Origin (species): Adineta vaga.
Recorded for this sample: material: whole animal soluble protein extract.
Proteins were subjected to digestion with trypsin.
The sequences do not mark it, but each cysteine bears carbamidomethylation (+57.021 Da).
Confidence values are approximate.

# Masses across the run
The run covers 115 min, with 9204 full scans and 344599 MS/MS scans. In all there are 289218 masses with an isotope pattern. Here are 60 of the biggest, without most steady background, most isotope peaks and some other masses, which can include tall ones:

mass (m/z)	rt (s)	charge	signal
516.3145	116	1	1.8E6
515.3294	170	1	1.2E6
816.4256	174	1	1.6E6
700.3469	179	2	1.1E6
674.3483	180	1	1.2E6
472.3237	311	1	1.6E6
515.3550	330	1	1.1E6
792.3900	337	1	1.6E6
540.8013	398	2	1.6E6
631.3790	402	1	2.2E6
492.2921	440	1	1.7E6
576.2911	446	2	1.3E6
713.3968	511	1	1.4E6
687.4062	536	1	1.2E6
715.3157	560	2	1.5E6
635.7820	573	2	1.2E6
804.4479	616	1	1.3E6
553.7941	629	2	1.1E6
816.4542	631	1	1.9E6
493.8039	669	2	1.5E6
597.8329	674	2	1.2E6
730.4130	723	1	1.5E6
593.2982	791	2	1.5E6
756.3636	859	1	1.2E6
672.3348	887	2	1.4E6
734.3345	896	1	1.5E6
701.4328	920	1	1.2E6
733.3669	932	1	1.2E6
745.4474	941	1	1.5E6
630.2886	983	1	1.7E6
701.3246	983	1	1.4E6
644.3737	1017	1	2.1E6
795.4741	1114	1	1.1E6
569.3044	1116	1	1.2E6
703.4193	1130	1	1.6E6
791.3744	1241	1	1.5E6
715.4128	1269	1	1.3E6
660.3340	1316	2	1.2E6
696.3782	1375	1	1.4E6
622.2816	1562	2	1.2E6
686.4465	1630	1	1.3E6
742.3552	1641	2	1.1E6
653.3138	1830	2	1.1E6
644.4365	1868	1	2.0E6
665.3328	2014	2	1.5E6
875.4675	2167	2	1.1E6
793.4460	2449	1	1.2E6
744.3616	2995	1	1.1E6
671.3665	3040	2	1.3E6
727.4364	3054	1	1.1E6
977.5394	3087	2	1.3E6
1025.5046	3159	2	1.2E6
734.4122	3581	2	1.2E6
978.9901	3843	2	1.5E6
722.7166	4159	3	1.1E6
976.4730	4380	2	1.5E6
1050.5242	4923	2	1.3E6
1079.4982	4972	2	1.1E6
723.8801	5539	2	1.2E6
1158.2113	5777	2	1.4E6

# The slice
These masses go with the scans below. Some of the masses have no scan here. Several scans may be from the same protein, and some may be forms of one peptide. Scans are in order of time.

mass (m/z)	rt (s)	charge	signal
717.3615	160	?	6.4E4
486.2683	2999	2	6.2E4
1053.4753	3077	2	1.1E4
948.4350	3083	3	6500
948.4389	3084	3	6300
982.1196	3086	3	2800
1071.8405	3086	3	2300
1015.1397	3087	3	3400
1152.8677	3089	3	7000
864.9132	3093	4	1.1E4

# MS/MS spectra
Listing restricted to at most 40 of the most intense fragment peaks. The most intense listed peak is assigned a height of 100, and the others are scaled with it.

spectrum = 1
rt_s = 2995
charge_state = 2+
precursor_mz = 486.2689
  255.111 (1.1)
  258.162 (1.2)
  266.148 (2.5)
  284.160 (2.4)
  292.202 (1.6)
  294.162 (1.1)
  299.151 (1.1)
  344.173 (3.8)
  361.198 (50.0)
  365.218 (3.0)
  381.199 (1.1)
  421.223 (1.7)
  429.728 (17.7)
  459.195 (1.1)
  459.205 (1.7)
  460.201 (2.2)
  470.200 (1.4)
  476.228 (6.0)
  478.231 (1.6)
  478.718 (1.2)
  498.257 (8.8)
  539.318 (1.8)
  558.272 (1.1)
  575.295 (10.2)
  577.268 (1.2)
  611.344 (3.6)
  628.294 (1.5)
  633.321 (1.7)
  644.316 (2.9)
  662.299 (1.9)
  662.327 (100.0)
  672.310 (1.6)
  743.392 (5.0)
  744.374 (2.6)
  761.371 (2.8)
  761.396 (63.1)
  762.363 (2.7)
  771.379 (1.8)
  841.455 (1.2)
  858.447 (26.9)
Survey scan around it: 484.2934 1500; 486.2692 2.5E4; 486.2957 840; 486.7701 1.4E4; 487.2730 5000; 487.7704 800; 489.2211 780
Ion assignments: y_2 = 361.198, y_3 = 476.228, y_4 = 575.295, y_5 = 662.327, y_6 = 761.396, y_6++ = 381.199, y_7 = 858.447, y_7++ = 429.728, b_6 = 611.344, y_2-NH3 = 344.173, y_3-NH3 = 459.195, y_4-NH3 = 558.272, y_5-H2O = 644.316, y_6-H2O = 743.392, y_6-NH3 = 744.374, b_3-H2O = 292.202, int(PVS-H2O) = 266.148, int(PVS) = 284.160, int(PVSVD) = 498.257
Likeliest peptide: LPVSVDWR
ID confidence: confident, 99%
Source protein: Uncharacterized protein (EDS130_LOCUS7282, A0A813WA04, Adineta ricciae)

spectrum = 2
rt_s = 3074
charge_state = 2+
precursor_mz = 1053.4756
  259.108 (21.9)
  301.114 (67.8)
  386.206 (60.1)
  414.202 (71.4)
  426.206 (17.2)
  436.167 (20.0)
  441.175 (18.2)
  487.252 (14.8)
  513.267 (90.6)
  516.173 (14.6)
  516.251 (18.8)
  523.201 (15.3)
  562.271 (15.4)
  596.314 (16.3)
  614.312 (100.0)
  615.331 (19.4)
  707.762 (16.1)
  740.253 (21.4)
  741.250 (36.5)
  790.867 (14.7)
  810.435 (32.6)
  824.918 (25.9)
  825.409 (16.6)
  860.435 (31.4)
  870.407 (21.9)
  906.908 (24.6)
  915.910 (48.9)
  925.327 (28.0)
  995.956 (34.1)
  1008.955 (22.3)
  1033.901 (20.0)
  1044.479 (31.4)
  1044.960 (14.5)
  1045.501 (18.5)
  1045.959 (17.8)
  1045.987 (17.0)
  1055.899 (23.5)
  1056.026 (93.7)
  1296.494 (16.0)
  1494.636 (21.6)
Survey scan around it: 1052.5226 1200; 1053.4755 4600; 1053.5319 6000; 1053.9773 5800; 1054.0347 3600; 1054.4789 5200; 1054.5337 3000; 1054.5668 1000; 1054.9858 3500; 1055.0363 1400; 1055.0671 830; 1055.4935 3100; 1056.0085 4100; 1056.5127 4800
Ion assignments: y_3 = 436.167, y_4 = 523.201, y_6 = 740.253, y_8 = 925.327, y_11 = 1296.494, y_18++ = 995.956, b_3 = 301.114, b_4 = 414.202, b_5 = 513.267, b_6 = 614.312, b_8 = 810.435, b_17++ = 915.910, b_18++ = 1008.955, b_6-H2O = 596.314, b_17-H2O++ = 906.908, a_4 = 386.206, p-H2O++ = 1044.479, p-NH3++ = 1044.960
Likeliest peptide: DQGIVTPVKDQGQCGSCWA
ID confidence: confident, 99%
Source protein: Uncharacterized protein (EDS130_LOCUS7282, A0A813WA04, Adineta ricciae)

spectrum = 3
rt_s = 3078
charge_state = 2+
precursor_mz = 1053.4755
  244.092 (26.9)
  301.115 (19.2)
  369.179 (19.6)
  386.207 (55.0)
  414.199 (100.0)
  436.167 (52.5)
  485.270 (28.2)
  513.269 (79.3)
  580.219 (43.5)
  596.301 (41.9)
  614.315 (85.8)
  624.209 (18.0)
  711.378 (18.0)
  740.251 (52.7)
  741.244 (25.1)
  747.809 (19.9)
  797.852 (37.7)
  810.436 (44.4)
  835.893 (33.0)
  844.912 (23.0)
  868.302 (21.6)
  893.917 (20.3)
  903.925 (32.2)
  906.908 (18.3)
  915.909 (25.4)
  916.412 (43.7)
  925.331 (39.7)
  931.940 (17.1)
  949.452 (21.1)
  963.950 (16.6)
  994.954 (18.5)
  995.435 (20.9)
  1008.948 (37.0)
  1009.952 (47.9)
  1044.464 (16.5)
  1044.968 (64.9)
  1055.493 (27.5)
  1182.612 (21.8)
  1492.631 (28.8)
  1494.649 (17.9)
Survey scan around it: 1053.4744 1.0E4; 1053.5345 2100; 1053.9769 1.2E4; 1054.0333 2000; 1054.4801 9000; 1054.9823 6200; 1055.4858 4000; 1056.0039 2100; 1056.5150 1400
Same precursor as scan 2 and at about the same time. Recurring here: that scan's b_5, b_6, b_8, b_17++, b_18++, y_3, y_6 and y_8.
Ion assignments: y_3 = 436.167, y_5 = 580.219, y_6 = 740.251, y_7 = 868.302, y_8 = 925.331, y_13 = 1492.631, y_17++ = 931.940, b_2 = 244.092, b_3 = 301.115, b_4 = 414.199, b_5 = 513.269, b_6 = 614.315, b_8 = 810.436, b_16++ = 835.893, b_17++ = 915.909, b_18++ = 1008.948, b_6-H2O = 596.301, b_17-H2O++ = 906.908, a_5 = 485.270, p-H2O++ = 1044.464, p-NH3++ = 1044.968, b_17++ 13C = 916.412
Likeliest peptide: DQGIVTPVKDQGQCGSCWA
ID confidence: confident, 99%
Source protein: Uncharacterized protein (EDS130_LOCUS7282, A0A813WA04, Adineta ricciae)

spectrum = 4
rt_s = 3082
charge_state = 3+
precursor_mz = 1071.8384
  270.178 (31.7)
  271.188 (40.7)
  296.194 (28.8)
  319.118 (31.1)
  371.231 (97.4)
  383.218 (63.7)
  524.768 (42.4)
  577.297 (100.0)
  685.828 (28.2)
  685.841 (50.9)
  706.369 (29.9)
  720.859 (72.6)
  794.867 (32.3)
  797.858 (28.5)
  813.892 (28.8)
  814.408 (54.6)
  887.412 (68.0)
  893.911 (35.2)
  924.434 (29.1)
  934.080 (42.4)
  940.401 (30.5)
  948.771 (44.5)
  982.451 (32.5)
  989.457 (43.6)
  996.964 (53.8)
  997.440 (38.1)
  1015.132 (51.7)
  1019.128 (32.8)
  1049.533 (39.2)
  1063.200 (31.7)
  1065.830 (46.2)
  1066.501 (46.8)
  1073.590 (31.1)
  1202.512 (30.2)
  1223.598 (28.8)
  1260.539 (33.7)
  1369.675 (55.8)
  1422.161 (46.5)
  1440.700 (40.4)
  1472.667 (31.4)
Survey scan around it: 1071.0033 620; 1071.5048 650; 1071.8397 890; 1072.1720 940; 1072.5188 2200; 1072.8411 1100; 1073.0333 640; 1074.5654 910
Ion assignments: y_3 = 383.218, y_5 = 577.297, y_10++ = 524.768, y_13 = 1369.675, y_14 = 1440.700, y_14++ = 720.859, y_15++ = 813.892, y_16++ = 893.911, y_22++ = 1202.512, y_26++ = 1422.161, y_27++ = 1472.667, y_28+++ = 1015.132, b_3 = 270.178, b_4 = 371.231, b_16++ = 887.412, p-H2O+++ = 1065.830
Likeliest peptide: GIVTPVKDQGQCGSCWAFSSTGALEGHHAR
ID confidence: probable, 90%
Source protein: Uncharacterized protein (EDS130_LOCUS7282, A0A813WA04, Adineta ricciae)

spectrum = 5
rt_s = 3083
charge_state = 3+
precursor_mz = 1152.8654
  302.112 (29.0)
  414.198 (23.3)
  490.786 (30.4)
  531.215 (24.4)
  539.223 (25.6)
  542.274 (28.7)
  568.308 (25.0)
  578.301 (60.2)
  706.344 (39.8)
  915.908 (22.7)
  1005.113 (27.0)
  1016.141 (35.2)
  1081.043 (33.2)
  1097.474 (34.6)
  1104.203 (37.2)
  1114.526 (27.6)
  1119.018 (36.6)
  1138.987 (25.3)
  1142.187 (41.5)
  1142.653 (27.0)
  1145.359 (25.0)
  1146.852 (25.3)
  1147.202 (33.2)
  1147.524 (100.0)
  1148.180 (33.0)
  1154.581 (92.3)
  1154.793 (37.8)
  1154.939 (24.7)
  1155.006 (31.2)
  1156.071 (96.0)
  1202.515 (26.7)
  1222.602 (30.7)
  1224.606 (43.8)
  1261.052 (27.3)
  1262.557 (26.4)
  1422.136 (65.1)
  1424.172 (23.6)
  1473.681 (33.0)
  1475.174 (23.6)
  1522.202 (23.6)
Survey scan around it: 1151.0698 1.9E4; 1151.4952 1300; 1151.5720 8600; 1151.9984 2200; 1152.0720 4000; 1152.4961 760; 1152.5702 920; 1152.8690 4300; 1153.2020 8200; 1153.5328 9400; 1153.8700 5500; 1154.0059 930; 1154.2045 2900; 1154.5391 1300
Ion assignments: y_6 = 706.344, y_12 = 1222.602, y_22++ = 1202.515, y_26++ = 1422.136, y_28++ = 1522.202, y_31+++ = 1114.526, b_4 = 414.198, b_17++ = 915.908, p-H2O+++ = 1146.852, p-NH3+++ = 1147.202
Likeliest peptide: DQGIVTPVKDQGQCGSCWAFSSTGALEGHHAR
ID confidence: possible, 60%
Source protein: Uncharacterized protein (EDS130_LOCUS7282, A0A813WA04, Adineta ricciae), if the peptide is right

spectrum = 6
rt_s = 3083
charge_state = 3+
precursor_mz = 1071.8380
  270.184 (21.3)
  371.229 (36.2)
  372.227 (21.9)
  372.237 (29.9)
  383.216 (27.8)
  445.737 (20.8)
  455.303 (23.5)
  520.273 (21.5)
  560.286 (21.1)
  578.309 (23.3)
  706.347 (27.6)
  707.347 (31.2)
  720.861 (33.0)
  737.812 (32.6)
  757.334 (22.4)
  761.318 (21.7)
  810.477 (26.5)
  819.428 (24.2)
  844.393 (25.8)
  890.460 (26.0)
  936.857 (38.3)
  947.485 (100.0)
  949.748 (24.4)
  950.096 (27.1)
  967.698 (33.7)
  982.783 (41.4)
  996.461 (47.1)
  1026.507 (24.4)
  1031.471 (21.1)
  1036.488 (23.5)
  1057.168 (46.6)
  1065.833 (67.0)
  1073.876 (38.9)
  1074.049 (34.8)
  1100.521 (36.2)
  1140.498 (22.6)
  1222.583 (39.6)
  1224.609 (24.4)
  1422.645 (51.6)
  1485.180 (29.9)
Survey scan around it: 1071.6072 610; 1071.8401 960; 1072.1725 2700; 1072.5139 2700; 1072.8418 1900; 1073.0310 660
Same precursor as scan 4 and at about the same time. The peaks in common include scan 4's b_3, b_4, y_3 and y_14++.
Ion assignments: y_3 = 383.216, y_4 = 520.273, y_6 = 706.347, y_7 = 819.428, y_8 = 890.460, y_8++ = 445.737, y_9 = 947.485, y_12 = 1222.583, y_14++ = 720.861, b_3 = 270.184, b_4 = 371.229, b_8 = 810.477, b_18++ = 996.461, b_19-NH3++ = 1031.471, p-H2O+++ = 1065.833
Likeliest peptide: GIVTPVKDQGQCGSCWAFSSTGALEGHHAR
ID confidence: probable, 90%
Source protein: Uncharacterized protein (EDS130_LOCUS7282, A0A813WA04, Adineta ricciae)

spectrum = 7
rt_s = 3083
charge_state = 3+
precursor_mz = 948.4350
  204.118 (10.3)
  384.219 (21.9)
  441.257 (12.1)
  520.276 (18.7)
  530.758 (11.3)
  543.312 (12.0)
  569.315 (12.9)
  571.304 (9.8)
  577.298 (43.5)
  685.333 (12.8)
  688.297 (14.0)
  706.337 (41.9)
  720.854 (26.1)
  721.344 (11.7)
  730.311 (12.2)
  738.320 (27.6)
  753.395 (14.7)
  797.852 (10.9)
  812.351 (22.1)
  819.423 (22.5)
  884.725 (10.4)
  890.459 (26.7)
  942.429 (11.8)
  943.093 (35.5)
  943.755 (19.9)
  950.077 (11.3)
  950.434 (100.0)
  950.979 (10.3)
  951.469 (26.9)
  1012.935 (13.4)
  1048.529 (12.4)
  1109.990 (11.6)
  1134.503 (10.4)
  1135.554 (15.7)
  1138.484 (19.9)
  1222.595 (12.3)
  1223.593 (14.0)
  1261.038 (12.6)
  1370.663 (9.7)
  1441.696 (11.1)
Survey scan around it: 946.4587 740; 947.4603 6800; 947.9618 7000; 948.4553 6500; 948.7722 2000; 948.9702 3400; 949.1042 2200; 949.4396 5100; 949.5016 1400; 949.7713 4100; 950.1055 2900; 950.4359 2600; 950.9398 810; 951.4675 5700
Compared with scan 6, the neutral mass is about 370.21 Da lighter. Shared peaks include that scan's y_4, y_6, y_7, y_8, y_12 and y_14++.
Ion assignments: y_4 = 520.276, y_5 = 577.298, y_6 = 706.337, y_7 = 819.423, y_8 = 890.459, y_10 = 1048.529, y_11 = 1135.554, y_12 = 1222.595, y_13++ = 685.333, y_14++ = 720.854, y_20++ = 1109.990, y_21++ = 1138.484, b_7 = 753.395, b_19++ = 1012.935, p-H2O+++ = 942.429, y_12 13C = 1223.593
Likeliest peptide: PVKDQGQCGSCWAFSSTGALEGHHAR
ID confidence: confident, 99%
Source protein: Uncharacterized protein (EDS130_LOCUS7282, A0A813WA04, Adineta ricciae)

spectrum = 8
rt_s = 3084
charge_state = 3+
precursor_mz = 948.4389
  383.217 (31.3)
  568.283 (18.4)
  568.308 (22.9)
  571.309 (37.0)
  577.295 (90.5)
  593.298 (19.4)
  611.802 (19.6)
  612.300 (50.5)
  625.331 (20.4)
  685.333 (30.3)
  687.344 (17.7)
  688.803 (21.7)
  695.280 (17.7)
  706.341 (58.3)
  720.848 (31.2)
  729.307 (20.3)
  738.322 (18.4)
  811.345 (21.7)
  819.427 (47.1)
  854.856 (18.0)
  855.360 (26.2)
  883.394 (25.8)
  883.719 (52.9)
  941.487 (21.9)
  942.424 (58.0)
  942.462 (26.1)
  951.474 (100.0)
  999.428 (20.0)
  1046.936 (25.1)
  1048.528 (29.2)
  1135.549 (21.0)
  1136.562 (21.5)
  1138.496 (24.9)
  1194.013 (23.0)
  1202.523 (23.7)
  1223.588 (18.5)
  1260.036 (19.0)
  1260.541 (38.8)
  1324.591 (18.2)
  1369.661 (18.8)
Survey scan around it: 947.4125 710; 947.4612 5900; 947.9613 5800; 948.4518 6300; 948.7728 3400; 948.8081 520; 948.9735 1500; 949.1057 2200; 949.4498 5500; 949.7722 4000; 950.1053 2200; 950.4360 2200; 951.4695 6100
Same precursor as scan 7 and at about the same time. Shared peaks include that scan's y_5, y_6, y_7, y_10, y_11, y_13++, y_14++ and y_21++.
Ion assignments: y_3 = 383.217, y_5 = 577.295, y_6 = 706.341, y_7 = 819.427, y_10 = 1048.528, y_11 = 1135.549, y_11++ = 568.283, y_12++ = 611.802, y_13 = 1369.661, y_13++ = 685.333, y_14++ = 720.848, y_21++ = 1138.496, y_22++ = 1202.523, y_23++ = 1260.036, b_5 = 568.308, b_6 = 625.331, b_14++ = 811.345, b_15++ = 854.856, y_22-NH3++ = 1194.013, b_13-NH3++ = 729.307, p-H2O+++ = 942.424, b_15++ 13C = 855.360, y_11 13C = 1136.562, y_23++ 13C = 1260.541
Likeliest peptide: PVKDQGQCGSCWAFSSTGALEGHHAR
ID confidence: confident, 99%
Source protein: Uncharacterized protein (EDS130_LOCUS7282, A0A813WA04, Adineta ricciae)

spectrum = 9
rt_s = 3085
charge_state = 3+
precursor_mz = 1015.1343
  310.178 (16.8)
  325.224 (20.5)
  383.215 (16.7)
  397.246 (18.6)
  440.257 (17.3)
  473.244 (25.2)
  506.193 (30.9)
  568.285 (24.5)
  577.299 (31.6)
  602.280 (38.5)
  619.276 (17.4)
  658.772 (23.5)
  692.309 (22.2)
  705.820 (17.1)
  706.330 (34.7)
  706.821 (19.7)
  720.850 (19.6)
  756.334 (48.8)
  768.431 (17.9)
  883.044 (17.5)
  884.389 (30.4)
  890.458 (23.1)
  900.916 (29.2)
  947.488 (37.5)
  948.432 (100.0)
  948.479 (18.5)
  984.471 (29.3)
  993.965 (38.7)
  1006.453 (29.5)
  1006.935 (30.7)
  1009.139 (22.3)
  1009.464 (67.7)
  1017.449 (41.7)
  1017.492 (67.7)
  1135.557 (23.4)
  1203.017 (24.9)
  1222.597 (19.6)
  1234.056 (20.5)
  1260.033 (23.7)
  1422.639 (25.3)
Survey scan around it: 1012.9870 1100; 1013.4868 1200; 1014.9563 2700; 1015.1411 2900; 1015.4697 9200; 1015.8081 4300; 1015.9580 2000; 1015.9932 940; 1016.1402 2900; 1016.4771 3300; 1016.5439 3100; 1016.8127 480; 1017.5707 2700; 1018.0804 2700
Compared with scan 6, the neutral mass is about 170.11 Da lighter. The two peak together, so the shorter may have broken off the longer in the ion source. Shared peaks include scan 6's y_3, y_8, y_9, y_12 and y_14++.
Ion assignments: y_3 = 383.215, y_5 = 577.299, y_6 = 706.330, y_8 = 890.458, y_9 = 947.488, y_11 = 1135.557, y_11++ = 568.285, y_12 = 1222.597, y_14++ = 720.850, y_23++ = 1260.033, y_26+++ = 948.432, b_4 = 397.246, b_7 = 768.431, b_23++ = 1234.056, p-H2O+++ = 1009.139, p-NH3+++ = 1009.464, int(PVK) = 325.224
Likeliest peptide: VTPVKDQGQCGSCWAFSSTGALEGHHAR
ID confidence: probable, 90%
Source protein: Uncharacterized protein (EDS130_LOCUS7282, A0A813WA04, Adineta ricciae)

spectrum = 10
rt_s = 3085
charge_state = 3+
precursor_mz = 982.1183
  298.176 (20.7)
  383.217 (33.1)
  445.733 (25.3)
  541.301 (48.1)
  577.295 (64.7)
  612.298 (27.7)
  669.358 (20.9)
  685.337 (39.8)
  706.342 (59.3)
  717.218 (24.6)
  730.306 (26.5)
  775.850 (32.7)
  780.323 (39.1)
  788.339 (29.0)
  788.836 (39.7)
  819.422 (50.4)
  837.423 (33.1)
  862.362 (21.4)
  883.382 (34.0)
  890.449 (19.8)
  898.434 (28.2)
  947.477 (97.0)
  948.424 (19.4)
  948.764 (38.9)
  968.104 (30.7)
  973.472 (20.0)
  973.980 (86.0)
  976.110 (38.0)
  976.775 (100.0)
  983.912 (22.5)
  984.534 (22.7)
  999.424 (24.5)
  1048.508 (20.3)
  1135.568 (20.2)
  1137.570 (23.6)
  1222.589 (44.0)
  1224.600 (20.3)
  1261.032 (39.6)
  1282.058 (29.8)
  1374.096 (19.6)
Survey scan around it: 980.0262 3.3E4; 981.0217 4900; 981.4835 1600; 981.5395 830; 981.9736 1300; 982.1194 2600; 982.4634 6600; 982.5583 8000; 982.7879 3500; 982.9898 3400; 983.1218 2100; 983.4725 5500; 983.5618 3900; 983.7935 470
Against scan 9, the neutral mass is about 99.05 Da lighter. The two peak together, so the shorter may have broken off the longer in the ion source. Shared peaks include scan 9's y_3, y_5, y_6, y_8, y_9, y_11, y_12 and y_26+++.
Ion assignments: y_3 = 383.217, y_5 = 577.295, y_6 = 706.342, y_7 = 819.422, y_8 = 890.449, y_8++ = 445.733, y_9 = 947.477, y_10 = 1048.508, y_11 = 1135.568, y_12 = 1222.589, y_13++ = 685.337, y_26+++ = 948.424, b_3 = 298.176, b_5 = 541.301, b_6 = 669.358, b_14++ = 788.339, b_18++ = 999.424, b_8-NH3 = 837.423, p-H2O+++ = 976.110, b_14++ 13C = 788.836, y_26+++ 13C = 948.764
Likeliest peptide: TPVKDQGQCGSCWAFSSTGALEGHHAR
ID confidence: confident, 99%
Source protein: Uncharacterized protein (EDS130_LOCUS7282, A0A813WA04, Adineta ricciae)

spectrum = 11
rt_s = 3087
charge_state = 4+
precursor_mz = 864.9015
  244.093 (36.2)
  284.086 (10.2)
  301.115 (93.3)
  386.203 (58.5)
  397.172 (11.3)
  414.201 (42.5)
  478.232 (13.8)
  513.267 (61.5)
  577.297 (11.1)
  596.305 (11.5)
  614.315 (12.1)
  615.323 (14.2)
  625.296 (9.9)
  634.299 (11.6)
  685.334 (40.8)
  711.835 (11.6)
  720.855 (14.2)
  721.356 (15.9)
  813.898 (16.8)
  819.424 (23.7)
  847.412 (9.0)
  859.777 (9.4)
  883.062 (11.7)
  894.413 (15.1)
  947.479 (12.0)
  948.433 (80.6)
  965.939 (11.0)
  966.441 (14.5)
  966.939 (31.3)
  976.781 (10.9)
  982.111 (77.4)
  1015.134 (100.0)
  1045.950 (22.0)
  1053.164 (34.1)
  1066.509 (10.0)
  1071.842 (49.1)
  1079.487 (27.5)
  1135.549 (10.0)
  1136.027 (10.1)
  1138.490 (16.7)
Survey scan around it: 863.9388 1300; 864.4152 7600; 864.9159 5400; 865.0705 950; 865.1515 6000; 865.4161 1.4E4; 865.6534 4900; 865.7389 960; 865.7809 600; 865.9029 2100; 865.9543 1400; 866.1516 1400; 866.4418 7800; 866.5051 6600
Against scan 4, the neutral mass is about 243.08 Da heavier. Recurring here: that scan's y_5, y_14++, y_15++ and y_28+++. Shifted by that mass: scan 4's b_3 to 513.267 (b_5 here), b_4 to 614.315 (b_6 here).
Ion assignments: y_5 = 577.297, y_7 = 819.424, y_9 = 947.479, y_11 = 1135.549, y_13++ = 685.334, y_14++ = 720.855, y_15++ = 813.898, y_17+++ = 625.296, y_18++ = 965.939, y_19++ = 1045.950, y_21++ = 1138.490, y_24+++ = 883.062, y_26+++ = 948.433, y_27+++ = 982.111, y_28+++ = 1015.134, y_30+++ = 1071.842, b_2 = 244.093, b_3 = 301.115, b_4 = 414.201, b_5 = 513.267, b_6 = 614.315, b_3-NH3 = 284.086, b_4-NH3 = 397.172, b_6-H2O = 596.305, a_4 = 386.203, y_14++ 13C = 721.356, y_18++ 13C = 966.441, y_18++ 13C2 = 966.939
Likeliest peptide: DQGIVTPVKDQGQCGSCWAFSSTGALEGHHAR
ID confidence: confident, 99%
Source protein: Uncharacterized protein (EDS130_LOCUS7282, A0A813WA04, Adineta ricciae)

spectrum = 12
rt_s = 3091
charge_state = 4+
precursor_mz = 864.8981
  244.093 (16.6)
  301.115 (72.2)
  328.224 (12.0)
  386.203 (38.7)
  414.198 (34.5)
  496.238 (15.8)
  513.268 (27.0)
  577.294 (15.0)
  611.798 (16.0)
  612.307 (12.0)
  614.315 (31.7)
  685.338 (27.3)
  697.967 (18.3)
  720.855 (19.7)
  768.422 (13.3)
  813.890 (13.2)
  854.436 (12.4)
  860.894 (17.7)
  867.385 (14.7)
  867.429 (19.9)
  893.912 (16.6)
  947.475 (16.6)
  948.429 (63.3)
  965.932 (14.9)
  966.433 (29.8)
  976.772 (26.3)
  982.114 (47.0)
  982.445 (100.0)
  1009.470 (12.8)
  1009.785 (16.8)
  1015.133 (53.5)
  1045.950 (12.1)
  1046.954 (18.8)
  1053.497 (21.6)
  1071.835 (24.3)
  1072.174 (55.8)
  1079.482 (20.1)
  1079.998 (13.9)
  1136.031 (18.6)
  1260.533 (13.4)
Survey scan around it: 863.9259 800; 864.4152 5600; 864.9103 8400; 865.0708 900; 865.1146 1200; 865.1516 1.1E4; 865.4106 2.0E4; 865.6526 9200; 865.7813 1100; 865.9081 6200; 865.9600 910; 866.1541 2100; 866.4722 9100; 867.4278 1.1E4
The same precursor as scan 11 and at about the same time. The peaks in common include that scan's y_14++, y_15++, y_18++, y_19++, y_26+++, y_27+++, y_28+++ and y_30+++.
Ion assignments: y_5 = 577.294, y_9 = 947.475, y_12++ = 611.798, y_13++ = 685.338, y_14++ = 720.855, y_15++ = 813.890, y_16++ = 893.912, y_18++ = 965.932, y_19++ = 1045.950, y_26+++ = 948.429, y_27+++ = 982.114, y_28+++ = 1015.133, y_30+++ = 1071.835, b_2 = 244.093, b_3 = 301.115, b_4 = 414.198, b_5 = 513.268, b_6 = 614.315, b_5-NH3 = 496.238, a_4 = 386.203, y_18++ 13C = 966.433, y_27+++ 13C = 982.445, y_30+++ 13C = 1072.174
Likeliest peptide: DQGIVTPVKDQGQCGSCWAFSSTGALEGHHAR
ID confidence: probable, 90%
Source protein: Uncharacterized protein (EDS130_LOCUS7282, A0A813WA04, Adineta ricciae)

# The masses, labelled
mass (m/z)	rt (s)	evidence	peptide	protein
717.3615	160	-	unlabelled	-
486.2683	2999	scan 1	LPVSVDWR	Uncharacterized protein (A0A813WA04)
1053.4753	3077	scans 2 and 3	DQGIVTPVKDQGQCGSCWA	Uncharacterized protein (A0A813WA04)
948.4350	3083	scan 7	PVKDQGQCGSCWAFSSTGALEGHHAR	Uncharacterized protein (A0A813WA04)
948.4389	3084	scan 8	PVKDQGQCGSCWAFSSTGALEGHHAR	Uncharacterized protein (A0A813WA04)
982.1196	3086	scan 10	TPVKDQGQCGSCWAFSSTGALEGHHAR	Uncharacterized protein (A0A813WA04)
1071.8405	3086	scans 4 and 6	GIVTPVKDQGQCGSCWAFSSTGALEGHHAR	Uncharacterized protein (A0A813WA04)
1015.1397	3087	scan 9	VTPVKDQGQCGSCWAFSSTGALEGHHAR	Uncharacterized protein (A0A813WA04)
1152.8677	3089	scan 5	DQGIVTPVKDQGQCGSCWAFSSTGALEGHHAR (uncertain)	Uncharacterized protein (A0A813WA04), if the peptide is right
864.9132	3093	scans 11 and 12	DQGIVTPVKDQGQCGSCWAFSSTGALEGHHAR	Uncharacterized protein (A0A813WA04)

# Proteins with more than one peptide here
- Scans 1, 2, 3, 4, 6, 7, 8, 9, 10, 11 and 12: 7 peptides of Uncharacterized protein (EDS130_LOCUS7282, A0A813WA04, Adineta ricciae). These scans cover residues 177-216 of its 415 residues. Scan 5 may belong here too.